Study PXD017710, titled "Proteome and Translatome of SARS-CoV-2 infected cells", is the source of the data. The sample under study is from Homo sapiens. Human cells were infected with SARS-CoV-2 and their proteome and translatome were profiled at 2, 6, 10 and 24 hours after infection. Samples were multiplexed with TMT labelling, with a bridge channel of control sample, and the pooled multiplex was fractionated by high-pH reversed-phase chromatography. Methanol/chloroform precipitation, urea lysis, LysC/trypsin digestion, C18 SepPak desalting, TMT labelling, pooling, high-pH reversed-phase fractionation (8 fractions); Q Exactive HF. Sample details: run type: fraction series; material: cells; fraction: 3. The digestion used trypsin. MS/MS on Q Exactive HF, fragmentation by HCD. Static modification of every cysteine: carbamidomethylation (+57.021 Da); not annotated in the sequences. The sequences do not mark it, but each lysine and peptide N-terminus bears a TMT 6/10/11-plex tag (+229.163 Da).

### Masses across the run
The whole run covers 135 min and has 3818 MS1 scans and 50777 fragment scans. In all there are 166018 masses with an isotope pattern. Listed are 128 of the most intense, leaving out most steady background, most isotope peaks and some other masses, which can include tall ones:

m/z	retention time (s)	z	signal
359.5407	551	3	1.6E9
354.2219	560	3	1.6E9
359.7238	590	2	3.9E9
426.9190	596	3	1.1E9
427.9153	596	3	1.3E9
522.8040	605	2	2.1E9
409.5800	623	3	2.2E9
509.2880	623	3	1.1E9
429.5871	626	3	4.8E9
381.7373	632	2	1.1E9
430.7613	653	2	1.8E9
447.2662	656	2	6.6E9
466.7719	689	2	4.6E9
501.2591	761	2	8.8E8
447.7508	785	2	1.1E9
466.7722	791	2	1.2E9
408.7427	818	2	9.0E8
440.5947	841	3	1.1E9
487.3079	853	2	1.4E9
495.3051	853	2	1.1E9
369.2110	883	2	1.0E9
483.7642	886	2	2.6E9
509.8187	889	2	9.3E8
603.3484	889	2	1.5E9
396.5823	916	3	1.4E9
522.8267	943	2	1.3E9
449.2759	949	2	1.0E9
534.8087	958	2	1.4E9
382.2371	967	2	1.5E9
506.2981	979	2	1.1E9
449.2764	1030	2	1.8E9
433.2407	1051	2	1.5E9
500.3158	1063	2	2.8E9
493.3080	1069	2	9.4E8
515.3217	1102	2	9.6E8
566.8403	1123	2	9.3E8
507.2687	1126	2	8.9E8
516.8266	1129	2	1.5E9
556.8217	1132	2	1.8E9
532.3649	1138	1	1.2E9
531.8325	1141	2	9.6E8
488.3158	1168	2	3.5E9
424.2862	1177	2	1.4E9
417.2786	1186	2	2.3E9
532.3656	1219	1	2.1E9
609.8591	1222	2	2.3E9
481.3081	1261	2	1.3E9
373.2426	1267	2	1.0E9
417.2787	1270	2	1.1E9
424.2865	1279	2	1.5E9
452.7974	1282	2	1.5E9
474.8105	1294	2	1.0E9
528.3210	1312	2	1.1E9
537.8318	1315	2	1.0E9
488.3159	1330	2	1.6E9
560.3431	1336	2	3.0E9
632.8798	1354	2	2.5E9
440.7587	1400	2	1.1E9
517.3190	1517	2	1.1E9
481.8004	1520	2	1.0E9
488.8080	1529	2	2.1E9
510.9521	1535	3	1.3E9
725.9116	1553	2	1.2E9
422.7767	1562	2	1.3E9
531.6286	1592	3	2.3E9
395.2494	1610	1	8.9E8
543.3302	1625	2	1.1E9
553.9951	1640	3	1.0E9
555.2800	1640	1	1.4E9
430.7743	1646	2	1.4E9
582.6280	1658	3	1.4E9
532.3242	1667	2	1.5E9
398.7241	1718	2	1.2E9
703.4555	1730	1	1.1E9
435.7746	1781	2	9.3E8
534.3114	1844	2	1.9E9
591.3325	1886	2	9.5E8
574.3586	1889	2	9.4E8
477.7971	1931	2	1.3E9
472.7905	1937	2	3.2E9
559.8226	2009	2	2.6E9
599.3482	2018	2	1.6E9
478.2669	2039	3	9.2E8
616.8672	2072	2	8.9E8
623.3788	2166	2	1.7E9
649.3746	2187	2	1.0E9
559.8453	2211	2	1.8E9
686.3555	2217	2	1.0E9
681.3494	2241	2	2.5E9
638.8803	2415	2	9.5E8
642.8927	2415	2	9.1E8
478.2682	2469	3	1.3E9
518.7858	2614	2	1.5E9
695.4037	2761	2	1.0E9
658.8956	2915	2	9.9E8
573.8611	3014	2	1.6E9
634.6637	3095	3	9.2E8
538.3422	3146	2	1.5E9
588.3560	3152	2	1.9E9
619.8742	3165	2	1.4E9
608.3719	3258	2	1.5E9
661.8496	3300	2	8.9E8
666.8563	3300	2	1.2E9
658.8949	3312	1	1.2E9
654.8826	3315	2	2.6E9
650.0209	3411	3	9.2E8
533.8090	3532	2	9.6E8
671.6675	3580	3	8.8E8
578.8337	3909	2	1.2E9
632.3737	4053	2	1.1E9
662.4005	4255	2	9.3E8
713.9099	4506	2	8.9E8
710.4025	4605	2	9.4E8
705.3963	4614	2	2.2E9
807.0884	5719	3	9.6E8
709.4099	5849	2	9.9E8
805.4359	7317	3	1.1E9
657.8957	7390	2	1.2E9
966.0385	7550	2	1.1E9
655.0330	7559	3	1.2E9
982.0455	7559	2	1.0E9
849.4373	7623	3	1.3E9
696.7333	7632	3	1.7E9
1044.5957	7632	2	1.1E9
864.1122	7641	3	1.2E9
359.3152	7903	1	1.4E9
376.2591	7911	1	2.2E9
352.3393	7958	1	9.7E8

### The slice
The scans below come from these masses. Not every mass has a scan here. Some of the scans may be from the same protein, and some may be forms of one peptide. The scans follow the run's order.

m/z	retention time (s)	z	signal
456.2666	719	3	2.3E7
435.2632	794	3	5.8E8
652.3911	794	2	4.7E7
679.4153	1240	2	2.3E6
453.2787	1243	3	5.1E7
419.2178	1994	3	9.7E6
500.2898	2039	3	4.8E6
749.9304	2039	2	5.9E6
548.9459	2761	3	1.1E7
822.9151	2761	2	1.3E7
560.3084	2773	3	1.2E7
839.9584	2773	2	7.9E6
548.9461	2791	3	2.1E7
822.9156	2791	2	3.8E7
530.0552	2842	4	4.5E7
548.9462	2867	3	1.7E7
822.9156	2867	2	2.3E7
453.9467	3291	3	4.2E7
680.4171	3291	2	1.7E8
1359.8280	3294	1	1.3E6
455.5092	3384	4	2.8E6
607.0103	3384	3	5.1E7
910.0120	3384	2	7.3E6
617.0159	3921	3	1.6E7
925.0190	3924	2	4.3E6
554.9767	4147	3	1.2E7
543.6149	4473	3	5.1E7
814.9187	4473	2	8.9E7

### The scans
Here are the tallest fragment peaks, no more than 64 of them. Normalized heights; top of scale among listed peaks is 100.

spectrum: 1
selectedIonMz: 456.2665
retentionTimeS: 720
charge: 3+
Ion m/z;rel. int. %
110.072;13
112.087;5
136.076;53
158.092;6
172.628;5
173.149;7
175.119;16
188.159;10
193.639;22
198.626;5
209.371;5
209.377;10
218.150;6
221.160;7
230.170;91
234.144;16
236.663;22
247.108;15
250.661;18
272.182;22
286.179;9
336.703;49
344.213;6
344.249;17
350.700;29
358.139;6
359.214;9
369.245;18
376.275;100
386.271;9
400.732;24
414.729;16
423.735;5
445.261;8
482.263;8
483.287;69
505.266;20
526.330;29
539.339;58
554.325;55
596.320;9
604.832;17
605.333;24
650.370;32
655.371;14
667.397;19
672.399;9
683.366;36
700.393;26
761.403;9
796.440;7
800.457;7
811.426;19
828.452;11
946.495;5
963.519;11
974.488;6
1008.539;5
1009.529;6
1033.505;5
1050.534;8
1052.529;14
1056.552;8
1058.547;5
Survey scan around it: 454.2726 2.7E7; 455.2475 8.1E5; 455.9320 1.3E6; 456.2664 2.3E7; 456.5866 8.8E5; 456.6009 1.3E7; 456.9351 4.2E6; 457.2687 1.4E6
Assignments:
- Imm-R-NH3, 112.087
- Imm-Y, 136.076
- b1²⁺, 193.639
- tag ion, 230.170
- b2²⁺, 250.661
- b3²⁺, 286.179
- b4²⁺, 350.700
- y1, 376.275
- b1, 386.271
- b5²⁺, 414.729
- y6-H2O²⁺, 482.263
- b2-NH3, 483.287
- y2, 539.339
- b3-NH3, 554.325
- y3-NH3, 650.370
- y3, 667.397
- a4, 672.399
- b4-NH3, 683.366
- b4, 700.393
- y4, 796.440
- a5, 800.457
- b5-NH3, 811.426
- b5, 828.452
- b6-NH3, 974.488
Peptide candidates: {"RNAEQYK": 0.99}
Protein: Myosin-9 (MYH9, P35579)

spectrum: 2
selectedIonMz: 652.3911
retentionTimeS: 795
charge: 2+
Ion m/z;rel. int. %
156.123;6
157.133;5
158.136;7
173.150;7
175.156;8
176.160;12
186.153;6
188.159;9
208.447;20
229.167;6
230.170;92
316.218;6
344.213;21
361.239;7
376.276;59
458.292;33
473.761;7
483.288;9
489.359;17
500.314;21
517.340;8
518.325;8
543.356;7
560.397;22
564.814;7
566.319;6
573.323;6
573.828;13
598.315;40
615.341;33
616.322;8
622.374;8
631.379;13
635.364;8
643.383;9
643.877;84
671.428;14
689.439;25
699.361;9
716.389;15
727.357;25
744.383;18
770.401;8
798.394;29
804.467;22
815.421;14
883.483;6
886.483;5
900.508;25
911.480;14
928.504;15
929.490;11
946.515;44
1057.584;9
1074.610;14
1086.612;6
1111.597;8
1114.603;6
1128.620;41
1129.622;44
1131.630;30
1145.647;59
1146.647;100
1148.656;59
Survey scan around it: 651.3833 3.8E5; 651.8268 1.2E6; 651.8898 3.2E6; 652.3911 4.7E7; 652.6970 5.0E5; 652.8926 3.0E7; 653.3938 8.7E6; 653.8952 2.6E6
Assignments:
- tag ion, 230.170
- a1, 316.218
- b1, 344.213
- y1, 376.276
- b2-NH3, 483.288
- y2, 489.359
- b2, 500.314
- y3, 560.397
- b3-NH3, 598.315
- b3, 615.341
- precursor-H2O²⁺, 643.383
- precursor-NH3²⁺, 643.877
- y4-H2O, 671.428
- y4, 689.439
- a4, 716.389
- b4-NH3, 727.357
- b4, 744.383
- b5-NH3, 798.394
- y5, 804.467
- b5, 815.421
- a6, 900.508
- b6-NH3, 911.480
- b6, 928.504
Peptide candidates: {"NRDEAIK": 0.99}
Protein: Myosin-9 (MYH9, P35579)

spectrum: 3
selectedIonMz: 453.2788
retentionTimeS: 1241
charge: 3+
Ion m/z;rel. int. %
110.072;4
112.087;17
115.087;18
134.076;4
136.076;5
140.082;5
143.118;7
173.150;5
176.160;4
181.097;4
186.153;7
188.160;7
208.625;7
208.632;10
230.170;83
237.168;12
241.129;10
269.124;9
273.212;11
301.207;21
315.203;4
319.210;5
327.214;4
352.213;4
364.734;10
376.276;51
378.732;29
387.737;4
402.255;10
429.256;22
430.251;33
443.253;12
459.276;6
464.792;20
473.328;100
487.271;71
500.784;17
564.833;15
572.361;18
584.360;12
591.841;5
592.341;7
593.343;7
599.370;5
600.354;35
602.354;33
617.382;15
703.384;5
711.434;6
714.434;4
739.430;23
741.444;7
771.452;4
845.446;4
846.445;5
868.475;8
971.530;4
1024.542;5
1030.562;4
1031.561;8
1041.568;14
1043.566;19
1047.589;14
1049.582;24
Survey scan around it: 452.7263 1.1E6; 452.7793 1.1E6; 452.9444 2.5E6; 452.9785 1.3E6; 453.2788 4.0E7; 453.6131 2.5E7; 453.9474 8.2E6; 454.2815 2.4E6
Assignments:
- Imm-R-NH3, 112.087
- tag ion, 230.170
- y2²⁺, 237.168
- a1, 273.212
- b1, 301.207
- internal GIR, 327.214
- y1, 376.276
- b5²⁺, 378.732
- a2, 402.255
- b2, 430.251
- b6²⁺, 443.253
- a3, 459.276
- y6²⁺, 464.792
- y2, 473.328
- b3, 487.271
- a4, 572.361
- y3-H2O, 584.360
- b4, 600.354
- b5-NH3, 739.430
- y4-NH3, 741.444
- b6-NH3, 868.475
Peptide candidates: {"AEGIREPK": 0.99}
Protein: 28S rRNA (cytosine(4447)-C(5))-methyltransferase (NOP2, P46087)

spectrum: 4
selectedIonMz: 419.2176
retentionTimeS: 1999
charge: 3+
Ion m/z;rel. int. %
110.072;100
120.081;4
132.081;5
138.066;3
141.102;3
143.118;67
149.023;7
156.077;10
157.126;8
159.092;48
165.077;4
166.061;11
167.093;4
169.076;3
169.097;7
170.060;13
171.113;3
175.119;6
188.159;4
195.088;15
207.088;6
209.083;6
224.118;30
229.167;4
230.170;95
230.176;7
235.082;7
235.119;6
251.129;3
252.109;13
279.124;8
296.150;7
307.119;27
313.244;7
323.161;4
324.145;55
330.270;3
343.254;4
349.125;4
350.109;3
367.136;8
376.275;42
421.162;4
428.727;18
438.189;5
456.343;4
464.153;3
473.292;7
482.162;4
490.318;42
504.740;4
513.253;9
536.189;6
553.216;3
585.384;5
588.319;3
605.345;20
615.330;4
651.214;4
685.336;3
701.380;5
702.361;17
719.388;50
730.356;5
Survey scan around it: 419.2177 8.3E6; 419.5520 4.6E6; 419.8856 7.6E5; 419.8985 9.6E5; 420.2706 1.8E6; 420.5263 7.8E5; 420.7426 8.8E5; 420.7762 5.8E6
Assignments: no assignments
Peptide candidates: unassigned

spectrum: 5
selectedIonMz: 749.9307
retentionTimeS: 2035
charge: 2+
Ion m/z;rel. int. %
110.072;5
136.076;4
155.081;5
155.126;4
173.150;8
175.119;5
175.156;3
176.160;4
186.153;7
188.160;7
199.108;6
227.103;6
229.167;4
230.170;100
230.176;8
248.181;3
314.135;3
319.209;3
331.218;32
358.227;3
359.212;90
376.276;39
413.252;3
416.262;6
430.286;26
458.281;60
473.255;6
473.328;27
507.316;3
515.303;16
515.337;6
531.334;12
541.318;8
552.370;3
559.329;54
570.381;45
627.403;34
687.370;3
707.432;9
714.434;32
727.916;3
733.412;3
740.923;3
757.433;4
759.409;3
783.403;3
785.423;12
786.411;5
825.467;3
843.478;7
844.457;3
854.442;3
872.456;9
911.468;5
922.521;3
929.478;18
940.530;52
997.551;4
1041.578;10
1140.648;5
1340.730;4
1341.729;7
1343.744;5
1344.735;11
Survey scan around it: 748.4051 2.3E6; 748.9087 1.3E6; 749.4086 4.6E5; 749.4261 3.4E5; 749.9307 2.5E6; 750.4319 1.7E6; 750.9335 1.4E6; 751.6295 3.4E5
Assignments:
- internal GP, 155.081
- internal TP, 199.108
- internal PE, 227.103
- tag ion, 230.170
- internal PES, 314.135
- a1, 331.218
- b1, 359.212
- y1, 376.276
- a2, 430.286
- b2, 458.281
- y2, 473.328
- a3, 531.334
- b3-H2O, 541.318
- y3-H2O, 552.370
- b3, 559.329
- y3, 570.381
- y4, 627.403
- y5, 714.434
- precursor-H2O²⁺, 740.923
- a5, 757.433
- b5, 785.423
- y6-H2O, 825.467
- y6, 843.478
- a6, 844.457
- b6-H2O, 854.442
- b6, 872.456
- b7-H2O, 911.468
- y7-H2O, 922.521
- b7, 929.478
- y7, 940.530
- y8, 1041.578
- y9, 1140.648
Peptide candidates: {"EVTPESGPPK": 0.99}
Protein: 28S rRNA (cytosine(4447)-C(5))-methyltransferase (NOP2, P46087)

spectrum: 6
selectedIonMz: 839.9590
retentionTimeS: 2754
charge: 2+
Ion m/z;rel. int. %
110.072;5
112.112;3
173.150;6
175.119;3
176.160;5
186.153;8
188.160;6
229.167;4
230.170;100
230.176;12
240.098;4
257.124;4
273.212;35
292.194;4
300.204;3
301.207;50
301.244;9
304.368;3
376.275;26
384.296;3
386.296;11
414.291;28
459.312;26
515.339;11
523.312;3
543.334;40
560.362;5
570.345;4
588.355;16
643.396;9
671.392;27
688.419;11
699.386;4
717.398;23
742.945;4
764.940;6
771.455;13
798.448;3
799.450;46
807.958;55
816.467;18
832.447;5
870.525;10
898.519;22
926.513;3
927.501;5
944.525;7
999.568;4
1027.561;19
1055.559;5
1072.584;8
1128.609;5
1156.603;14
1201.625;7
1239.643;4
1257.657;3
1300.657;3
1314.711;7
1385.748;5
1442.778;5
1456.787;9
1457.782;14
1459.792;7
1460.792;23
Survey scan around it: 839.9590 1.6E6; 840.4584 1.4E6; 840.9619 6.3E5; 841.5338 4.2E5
Assignments:
- tag ion, 230.170
- a1, 273.212
- b1, 301.207
- y1, 376.275
- a2, 386.296
- b2, 414.291
- y2-CH4SO, 459.312
- a3, 515.339
- y2, 523.312
- b3, 543.334
- y3-CH4SO, 588.355
- a4, 643.396
- b4, 671.392
- y4-CH4SO, 717.398
- a5, 771.455
- b5, 799.450
- precursor-CH4SO²⁺, 807.958
- y5-CH4SO, 816.467
- a6, 870.525
- b6, 898.519
- y6-CH4SO, 944.525
- a7, 999.568
- b7, 1027.561
- y7-CH4SO, 1072.584
- a8, 1128.609
- b8, 1156.603
- y8-CH4SO, 1201.625
- b9-CH4SO, 1239.643
- y9-CH4SO, 1314.711
Peptide candidates: {"ALEQQVEEM(+15.99)K": 0.99}
Protein: Myosin-9 (MYH9, P35579)

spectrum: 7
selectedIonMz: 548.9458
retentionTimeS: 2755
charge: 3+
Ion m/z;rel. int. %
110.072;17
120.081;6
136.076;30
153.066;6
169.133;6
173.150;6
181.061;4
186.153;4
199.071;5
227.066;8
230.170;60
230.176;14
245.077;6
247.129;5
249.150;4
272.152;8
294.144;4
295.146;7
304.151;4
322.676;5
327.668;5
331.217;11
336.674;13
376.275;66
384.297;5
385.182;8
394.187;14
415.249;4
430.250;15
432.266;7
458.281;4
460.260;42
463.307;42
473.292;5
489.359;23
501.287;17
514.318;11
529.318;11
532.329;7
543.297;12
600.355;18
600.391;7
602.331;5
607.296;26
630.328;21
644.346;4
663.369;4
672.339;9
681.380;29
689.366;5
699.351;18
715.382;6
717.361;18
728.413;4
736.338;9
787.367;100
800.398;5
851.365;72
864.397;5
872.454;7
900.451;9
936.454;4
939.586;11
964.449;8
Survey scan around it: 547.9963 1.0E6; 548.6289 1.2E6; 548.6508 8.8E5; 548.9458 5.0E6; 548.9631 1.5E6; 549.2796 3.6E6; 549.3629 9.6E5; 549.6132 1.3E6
Assignments:
- tag ion, 230.170
- b1, 331.217
- y1, 376.275
- a2, 432.266
- b2, 460.260
- y2, 463.307
- y3-H2O, 532.329
- b3-CH4SO, 543.297
- b3, 607.296
- y4-H2O, 663.369
- b4-CH4SO, 672.339
- y4, 681.380
- b4, 736.338
- b5-CH4SO, 787.367
- b5, 851.365
- b6-CH4SO, 900.451
- a6, 936.454
- b6, 964.449
Peptide candidates: {"TEM(+15.99)EDLMSSK": 0.99}
Protein: Myosin-9 (MYH9, P35579)

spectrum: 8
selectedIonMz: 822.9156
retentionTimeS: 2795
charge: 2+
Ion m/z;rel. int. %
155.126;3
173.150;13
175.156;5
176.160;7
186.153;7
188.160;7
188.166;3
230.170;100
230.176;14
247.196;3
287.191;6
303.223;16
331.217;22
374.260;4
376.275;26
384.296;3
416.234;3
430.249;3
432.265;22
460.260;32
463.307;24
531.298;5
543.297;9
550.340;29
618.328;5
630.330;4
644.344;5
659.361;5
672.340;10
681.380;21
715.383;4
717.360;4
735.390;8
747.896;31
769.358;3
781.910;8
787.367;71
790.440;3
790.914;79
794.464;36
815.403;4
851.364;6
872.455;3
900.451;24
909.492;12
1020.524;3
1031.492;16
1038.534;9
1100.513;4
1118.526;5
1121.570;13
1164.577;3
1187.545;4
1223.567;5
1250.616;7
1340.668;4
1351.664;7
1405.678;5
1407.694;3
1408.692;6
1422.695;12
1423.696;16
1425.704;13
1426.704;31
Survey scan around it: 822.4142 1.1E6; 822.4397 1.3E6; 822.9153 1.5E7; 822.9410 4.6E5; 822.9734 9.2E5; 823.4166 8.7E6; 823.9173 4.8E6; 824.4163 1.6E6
Same neutral mass as scan 7, at another charge. Recurring here: that scan's b1, b2, b5, y1, y2 and y4.
Assignments:
- tag ion, 230.170
- a1, 303.223
- b1, 331.217
- y1, 376.275
- a2, 432.265
- b2, 460.260
- y2, 463.307
- b3-CH4SO, 543.297
- y3, 550.340
- b4-CH4SO, 672.340
- y4, 681.380
- b5-CH4SO, 787.367
- precursor-CH4SO²⁺, 790.914
- y5, 794.464
- b5, 851.364
- b6-CH4SO, 900.451
- y6, 909.492
- y7-H2O, 1020.524
- b7-CH4SO, 1031.492
- y7, 1038.534
- b8-CH4SO, 1118.526
- y8-CH4SO, 1121.570
- y9-CH4SO, 1250.616
Peptide candidates: {"TEM(+15.99)EDLMSSK": 0.99}
Protein: Myosin-9 (MYH9, P35579)

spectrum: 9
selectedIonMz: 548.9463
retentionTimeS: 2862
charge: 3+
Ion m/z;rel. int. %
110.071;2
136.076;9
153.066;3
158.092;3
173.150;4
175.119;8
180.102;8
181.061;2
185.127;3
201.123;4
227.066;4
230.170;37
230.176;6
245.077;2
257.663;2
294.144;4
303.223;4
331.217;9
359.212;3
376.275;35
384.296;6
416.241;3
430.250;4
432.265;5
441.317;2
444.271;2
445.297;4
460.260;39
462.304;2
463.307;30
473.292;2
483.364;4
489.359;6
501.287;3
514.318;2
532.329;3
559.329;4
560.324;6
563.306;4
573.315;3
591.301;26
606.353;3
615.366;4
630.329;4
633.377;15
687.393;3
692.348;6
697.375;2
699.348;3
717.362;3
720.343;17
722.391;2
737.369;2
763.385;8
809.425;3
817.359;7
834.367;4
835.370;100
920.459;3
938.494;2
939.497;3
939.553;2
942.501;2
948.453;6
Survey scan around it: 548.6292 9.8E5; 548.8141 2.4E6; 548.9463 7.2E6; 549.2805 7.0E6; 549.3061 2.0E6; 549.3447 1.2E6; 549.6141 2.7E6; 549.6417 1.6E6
Same neutral mass as scan 8, in a different charge state. A modification may sit on another residue here, which would move the fragments between the two sites. The peaks in common include that scan's b1, b2, y1 and y2.
Assignments:
- internal ED-H2O, 227.066
- tag ion, 230.170
- internal ED, 245.077
- a1, 303.223
- b1, 331.217
- y1, 376.275
- a2, 432.265
- y2-H2O, 445.297
- b2, 460.260
- y2, 463.307
- y3-H2O, 532.329
- a3, 563.306
- b3, 591.301
- y4-CH4SO, 633.377
- a4, 692.348
- y4, 697.375
- b4, 720.343
- b5-H2O, 817.359
- b5, 835.370
- a6, 920.459
- b6, 948.453
Peptide candidates: {"TEMEDLM(+15.99)SSK": 0.99}
Protein: Myosin-9 (MYH9, P35579)

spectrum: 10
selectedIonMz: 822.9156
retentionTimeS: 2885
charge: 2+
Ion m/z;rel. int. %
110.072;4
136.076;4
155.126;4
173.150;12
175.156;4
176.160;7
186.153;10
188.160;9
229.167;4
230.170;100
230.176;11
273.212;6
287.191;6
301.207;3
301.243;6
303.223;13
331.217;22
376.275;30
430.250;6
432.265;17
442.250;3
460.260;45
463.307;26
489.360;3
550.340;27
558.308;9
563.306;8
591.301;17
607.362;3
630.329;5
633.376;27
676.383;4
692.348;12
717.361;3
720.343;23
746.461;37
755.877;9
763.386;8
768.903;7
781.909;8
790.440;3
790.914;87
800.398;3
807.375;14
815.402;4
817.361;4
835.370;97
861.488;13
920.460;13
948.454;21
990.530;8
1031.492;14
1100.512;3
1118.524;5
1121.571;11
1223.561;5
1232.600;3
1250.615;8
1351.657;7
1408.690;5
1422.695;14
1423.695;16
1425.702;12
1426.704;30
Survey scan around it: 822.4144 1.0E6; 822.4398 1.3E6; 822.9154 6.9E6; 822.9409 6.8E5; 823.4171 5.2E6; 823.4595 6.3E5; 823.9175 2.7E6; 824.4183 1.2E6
Same precursor as scan 8, but 2 min later. A modification may sit on another residue here, which would move the fragments between the two sites. The peaks in common include scan 8's b1, b2, y1, y2 and y3.
Assignments:
- tag ion, 230.170
- a1, 303.223
- b1, 331.217
- y1, 376.275
- a2, 432.265
- b2-H2O, 442.250
- b2, 460.260
- y2, 463.307
- y3, 550.340
- a3, 563.306
- b3, 591.301
- y4-CH4SO, 633.376
- a4, 692.348
- b4, 720.343
- y5-CH4SO, 746.461
- precursor-CH4SO²⁺, 790.914
- a5, 807.375
- b5-H2O, 817.361
- b5, 835.370
- y6-CH4SO, 861.488
- a6, 920.460
- b6, 948.454
- y7-CH4SO, 990.530
- b7-CH4SO, 1031.492
- b8-CH4SO, 1118.524
- y8-CH4SO, 1121.571
- y9-CH4SO, 1250.615
Peptide candidates: {"TEMEDLM(+15.99)SSK": 0.99}
Protein: Myosin-9 (MYH9, P35579)

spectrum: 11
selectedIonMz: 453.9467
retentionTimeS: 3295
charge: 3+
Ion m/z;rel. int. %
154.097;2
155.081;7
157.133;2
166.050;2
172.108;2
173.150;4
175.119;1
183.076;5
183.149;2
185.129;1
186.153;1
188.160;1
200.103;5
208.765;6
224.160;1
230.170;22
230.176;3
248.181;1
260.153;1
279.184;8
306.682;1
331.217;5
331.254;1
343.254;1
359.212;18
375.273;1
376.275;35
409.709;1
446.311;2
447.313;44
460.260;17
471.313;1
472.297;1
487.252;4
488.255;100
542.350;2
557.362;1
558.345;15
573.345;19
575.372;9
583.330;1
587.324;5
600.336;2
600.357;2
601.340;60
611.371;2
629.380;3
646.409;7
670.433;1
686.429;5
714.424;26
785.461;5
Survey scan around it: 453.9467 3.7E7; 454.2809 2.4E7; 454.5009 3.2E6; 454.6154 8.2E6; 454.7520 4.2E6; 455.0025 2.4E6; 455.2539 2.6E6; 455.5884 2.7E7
Assignments:
- internal LA-CO, 157.133
- internal AQ-CO, 172.108
- internal LA, 185.129
- internal AQ, 200.103
- y2²⁺, 224.160
- tag ion, 230.170
- a1, 331.217
- b1, 359.212
- y1, 376.275
- y2, 447.313
- a2, 460.260
- b2, 488.255
- y3-H2O, 557.362
- y3-NH3, 558.345
- a3, 573.345
- y3, 575.372
- b3-H2O, 583.330
- b3, 601.340
- y4-NH3, 629.380
- y4, 646.409
- a4, 686.429
- b4, 714.424
- b5, 785.461
Peptide candidates: {"EEILAQAK": 0.99}
Protein: Myosin-9 (MYH9, P35579)

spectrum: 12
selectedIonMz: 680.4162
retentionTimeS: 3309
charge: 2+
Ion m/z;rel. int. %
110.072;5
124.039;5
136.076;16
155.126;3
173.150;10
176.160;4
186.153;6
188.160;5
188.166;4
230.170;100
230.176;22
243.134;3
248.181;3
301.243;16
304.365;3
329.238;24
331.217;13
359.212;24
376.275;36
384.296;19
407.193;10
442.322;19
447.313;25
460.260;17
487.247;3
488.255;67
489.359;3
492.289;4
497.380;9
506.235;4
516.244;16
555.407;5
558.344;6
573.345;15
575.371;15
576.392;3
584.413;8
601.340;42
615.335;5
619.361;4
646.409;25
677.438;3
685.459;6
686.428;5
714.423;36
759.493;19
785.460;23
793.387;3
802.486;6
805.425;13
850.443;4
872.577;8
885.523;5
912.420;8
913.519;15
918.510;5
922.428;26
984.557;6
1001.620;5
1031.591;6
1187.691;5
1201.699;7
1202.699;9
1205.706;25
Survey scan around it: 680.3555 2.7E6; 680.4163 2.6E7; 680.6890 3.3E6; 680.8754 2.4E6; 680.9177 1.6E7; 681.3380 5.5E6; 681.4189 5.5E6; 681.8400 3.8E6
Same neutral mass as scan 11, at another charge and at about the same time. Recurring here: that scan's b2, b3, b4, b5, y1, y2, y3 and y4.
Assignments:
- tag ion, 230.170
- internal EI, 243.134
- a1, 331.217
- b1, 359.212
- y1, 376.275
- y2, 447.313
- a2, 460.260
- b2, 488.255
- y3-NH3, 558.344
- a3, 573.345
- y3, 575.371
- b3, 601.340
- y4, 646.409
- a4, 686.428
- b4, 714.423
- y5, 759.493
- b5, 785.460
- y6, 872.577
- a6, 885.523
- b6, 913.519
- b7, 984.557
- y7, 1001.620
Peptide candidates: {"EEILAQAK": 0.99}
Protein: Myosin-9 (MYH9, P35579)

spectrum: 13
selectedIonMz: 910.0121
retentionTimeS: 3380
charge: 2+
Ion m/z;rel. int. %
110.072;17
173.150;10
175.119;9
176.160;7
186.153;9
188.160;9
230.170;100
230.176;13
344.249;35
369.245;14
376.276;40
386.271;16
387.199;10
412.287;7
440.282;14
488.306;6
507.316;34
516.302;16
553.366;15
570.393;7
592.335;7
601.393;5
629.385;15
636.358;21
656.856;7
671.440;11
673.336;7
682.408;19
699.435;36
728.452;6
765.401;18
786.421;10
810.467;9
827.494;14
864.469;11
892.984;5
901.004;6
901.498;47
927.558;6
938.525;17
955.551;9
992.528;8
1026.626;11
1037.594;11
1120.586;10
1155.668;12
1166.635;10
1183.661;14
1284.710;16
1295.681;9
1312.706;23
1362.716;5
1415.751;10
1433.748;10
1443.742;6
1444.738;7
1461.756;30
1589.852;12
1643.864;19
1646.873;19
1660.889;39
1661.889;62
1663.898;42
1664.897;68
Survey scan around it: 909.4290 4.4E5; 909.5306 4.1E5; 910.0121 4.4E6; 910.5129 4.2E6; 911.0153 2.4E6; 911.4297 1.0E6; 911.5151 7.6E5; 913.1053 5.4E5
Assignments:
- tag ion, 230.170
- y1, 376.276
- b1, 386.271
- b2-NH3, 440.282
- y2, 507.316
- b3-NH3, 553.366
- b3, 570.393
- b8²⁺, 592.335
- y3, 636.358
- b9²⁺, 656.856
- a4, 671.440
- b4-NH3, 682.408
- b4, 699.435
- y4, 765.401
- b5-NH3, 810.467
- b5, 827.494
- y5, 864.469
- precursor-H2O²⁺, 901.004
- precursor-NH3²⁺, 901.498
- a6, 927.558
- b6-NH3, 938.525
- b6, 955.551
- y6, 992.528
- b7-NH3, 1037.594
- y7, 1120.586
- a8, 1155.668
- b8-NH3, 1166.635
- b8, 1183.661
- a9, 1284.710
- b9-NH3, 1295.681
- b9, 1312.706
- y9, 1362.716
- y10-H2O, 1415.751
- y10, 1433.748
- b10, 1443.742
- b10 iso1, 1444.738
Peptide candidates: {"RALEQQVEEMK": 0.99}
Protein: Myosin-9 (MYH9, P35579)

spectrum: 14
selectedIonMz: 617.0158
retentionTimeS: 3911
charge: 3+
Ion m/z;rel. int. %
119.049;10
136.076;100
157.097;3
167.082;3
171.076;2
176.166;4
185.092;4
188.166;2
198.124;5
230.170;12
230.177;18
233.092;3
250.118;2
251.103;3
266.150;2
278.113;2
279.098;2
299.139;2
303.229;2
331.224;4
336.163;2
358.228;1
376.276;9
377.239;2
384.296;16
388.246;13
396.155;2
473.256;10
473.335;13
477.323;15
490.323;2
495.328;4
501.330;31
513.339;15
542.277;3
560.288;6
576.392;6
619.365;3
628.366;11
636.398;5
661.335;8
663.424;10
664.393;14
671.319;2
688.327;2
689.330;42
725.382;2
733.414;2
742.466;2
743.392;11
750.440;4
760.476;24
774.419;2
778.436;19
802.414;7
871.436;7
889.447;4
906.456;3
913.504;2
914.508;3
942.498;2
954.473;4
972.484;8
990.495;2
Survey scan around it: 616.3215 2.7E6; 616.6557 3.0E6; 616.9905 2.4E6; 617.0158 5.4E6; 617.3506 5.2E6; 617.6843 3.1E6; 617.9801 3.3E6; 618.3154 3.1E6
Assignments:
- tag ion, 230.170
- b2, 358.228
- y1, 376.276
- b3, 473.256
- y2, 477.323
- b4-H2O, 542.277
- b4, 560.288
- y3, 576.392
- a5, 661.335
- y4, 663.424
- b5-H2O, 671.319
- b5, 689.330
- y5-H2O, 742.466
- y5, 760.476
- a6, 774.419
- b6, 802.414
- b7-H2O, 871.436
- b7, 889.447
- b8-H2O, 972.484
- b8, 990.495
Peptide candidates: {"GADSELSTVPSVTK": 0.99}
Protein: 28S rRNA (cytosine(4447)-C(5))-methyltransferase (NOP2, P46087)

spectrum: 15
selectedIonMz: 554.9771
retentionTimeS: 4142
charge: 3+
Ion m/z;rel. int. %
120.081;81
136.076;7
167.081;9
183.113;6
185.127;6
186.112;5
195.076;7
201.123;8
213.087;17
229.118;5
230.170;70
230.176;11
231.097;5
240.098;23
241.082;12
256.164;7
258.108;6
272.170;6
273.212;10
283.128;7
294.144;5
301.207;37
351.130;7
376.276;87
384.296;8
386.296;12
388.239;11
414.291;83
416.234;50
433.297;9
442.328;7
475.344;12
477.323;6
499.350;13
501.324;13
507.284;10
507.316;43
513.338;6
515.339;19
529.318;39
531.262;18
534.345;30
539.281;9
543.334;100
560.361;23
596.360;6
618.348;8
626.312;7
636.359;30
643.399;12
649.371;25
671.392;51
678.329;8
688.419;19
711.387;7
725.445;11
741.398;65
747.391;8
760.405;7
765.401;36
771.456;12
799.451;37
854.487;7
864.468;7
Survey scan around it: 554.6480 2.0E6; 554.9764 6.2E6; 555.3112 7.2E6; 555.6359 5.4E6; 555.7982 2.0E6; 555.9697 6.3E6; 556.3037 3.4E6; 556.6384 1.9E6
Relative to scan 6, the neutral mass is about 15.99 Da lighter. Shared peaks include scan 6's b1, b2, b3, b4, b5 and y1. Shifted by that mass: that scan's y2 to 507.316.
Assignments:
- internal VE-CO, 201.123
- internal VE, 229.118
- tag ion, 230.170
- internal EQ-H2O, 240.098
- internal EQ, 258.108
- a1, 273.212
- b1, 301.207
- y1, 376.276
- a2, 386.296
- b2, 414.291
- y2, 507.316
- a3, 515.339
- b3, 543.334
- y3-H2O, 618.348
- y3, 636.359
- a4, 643.399
- b4, 671.392
- y4-H2O, 747.391
- y4, 765.401
- a5, 771.456
- b5, 799.451
- y5, 864.468
Peptide candidates: {"ALEQQVEEMK": 0.99}
Protein: Myosin-9 (MYH9, P35579)
Probably mixed in: GELPDFQDGTK [z=3] - b2 416.234, y2 477.323, b3 529.318, y3 534.345, y4 649.371, b5 741.398

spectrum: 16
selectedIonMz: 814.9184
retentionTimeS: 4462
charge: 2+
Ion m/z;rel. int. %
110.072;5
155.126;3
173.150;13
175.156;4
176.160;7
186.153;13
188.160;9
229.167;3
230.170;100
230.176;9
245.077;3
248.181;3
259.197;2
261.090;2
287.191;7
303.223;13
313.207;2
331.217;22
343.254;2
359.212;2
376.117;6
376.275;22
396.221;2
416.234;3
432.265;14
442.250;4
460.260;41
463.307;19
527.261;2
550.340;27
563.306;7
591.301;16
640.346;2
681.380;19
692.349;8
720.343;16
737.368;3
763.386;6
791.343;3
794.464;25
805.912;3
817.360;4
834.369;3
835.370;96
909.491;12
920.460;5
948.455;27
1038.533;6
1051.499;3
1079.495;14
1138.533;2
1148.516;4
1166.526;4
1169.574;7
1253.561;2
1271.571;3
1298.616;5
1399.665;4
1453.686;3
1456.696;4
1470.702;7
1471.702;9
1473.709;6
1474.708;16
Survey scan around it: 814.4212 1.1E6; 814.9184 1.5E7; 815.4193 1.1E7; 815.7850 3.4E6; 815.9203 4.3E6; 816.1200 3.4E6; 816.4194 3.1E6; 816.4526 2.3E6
Against scan 7, the neutral mass is about 15.99 Da lighter. The peaks in common include that scan's b1, b2, y1, y2 and y4. Shifted by that mass: scan 7's b3 to 591.301, b4 to 720.343, b5 to 835.370, b6 to 948.455.
Assignments:
- tag ion, 230.170
- internal ED, 245.077
- internal EM, 261.090
- a1, 303.223
- b1, 331.217
- internal MED, 376.117
- y1, 376.275
- a2, 432.265
- b2-H2O, 442.250
- b2, 460.260
- y2, 463.307
- y3, 550.340
- a3, 563.306
- b3, 591.301
- y4, 681.380
- a4, 692.349
- b4, 720.343
- y5, 794.464
- precursor-H2O²⁺, 805.912
- b5-H2O, 817.360
- b5, 835.370
- y6, 909.491
- a6, 920.460
- b6, 948.455
- y7, 1038.533
- a7, 1051.499
- b7, 1079.495
- a8, 1138.533
- b8-H2O, 1148.516
- b8, 1166.526
- y8, 1169.574
- b9, 1253.561
- y9, 1298.616
Peptide candidates: {"TEMEDLMSSK": 0.99}
Protein: Myosin-9 (MYH9, P35579)

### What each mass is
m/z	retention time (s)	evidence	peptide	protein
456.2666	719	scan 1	RNAEQYK	MYH9
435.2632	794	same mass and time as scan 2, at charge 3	NRDEAIK	MYH9
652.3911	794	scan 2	NRDEAIK	MYH9
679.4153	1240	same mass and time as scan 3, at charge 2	AEGIREPK	NOP2
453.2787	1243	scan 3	AEGIREPK	NOP2
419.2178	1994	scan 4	unknown	-
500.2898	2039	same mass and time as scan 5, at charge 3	EVTPESGPPK	NOP2
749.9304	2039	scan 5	EVTPESGPPK	NOP2
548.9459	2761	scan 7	TEM(+15.99)EDLMSSK	MYH9
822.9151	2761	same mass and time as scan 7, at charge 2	TEM(+15.99)EDLMSSK	MYH9
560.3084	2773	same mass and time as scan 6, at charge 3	ALEQQVEEM(+15.99)K	MYH9
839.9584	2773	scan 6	ALEQQVEEM(+15.99)K	MYH9
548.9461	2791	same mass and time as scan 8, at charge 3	TEM(+15.99)EDLMSSK	MYH9
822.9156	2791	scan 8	TEM(+15.99)EDLMSSK	MYH9
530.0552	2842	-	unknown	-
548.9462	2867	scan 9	TEMEDLM(+15.99)SSK	MYH9
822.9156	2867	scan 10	TEMEDLM(+15.99)SSK	MYH9
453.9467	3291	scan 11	EEILAQAK	MYH9
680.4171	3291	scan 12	EEILAQAK	MYH9
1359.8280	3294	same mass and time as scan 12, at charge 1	EEILAQAK	MYH9
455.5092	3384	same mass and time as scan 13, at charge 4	RALEQQVEEMK	MYH9
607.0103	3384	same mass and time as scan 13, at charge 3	RALEQQVEEMK	MYH9
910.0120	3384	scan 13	RALEQQVEEMK	MYH9
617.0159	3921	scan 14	GADSELSTVPSVTK	NOP2
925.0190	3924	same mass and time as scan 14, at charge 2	GADSELSTVPSVTK	NOP2
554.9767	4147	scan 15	ALEQQVEEMK	MYH9
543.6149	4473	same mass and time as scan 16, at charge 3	TEMEDLMSSK	MYH9
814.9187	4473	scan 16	TEMEDLMSSK	MYH9

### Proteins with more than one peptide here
- Scans 1, 2, 6, 7, 8, 9, 10, 11, 12, 13, 15 and 16: 6 peptides of Myosin-9 (MYH9, P35579). These scans cover residues 1504-1513, 1528-1538, 1632-1638, 1662-1669 and 1856-1862 of its 1960 residues.
- Scans 3, 5 and 14: 3 peptides of 28S rRNA (cytosine(4447)-C(5))-methyltransferase (NOP2, P46087). These scans cover residues 193-202, 656-669 and 686-693 of its 812 residues.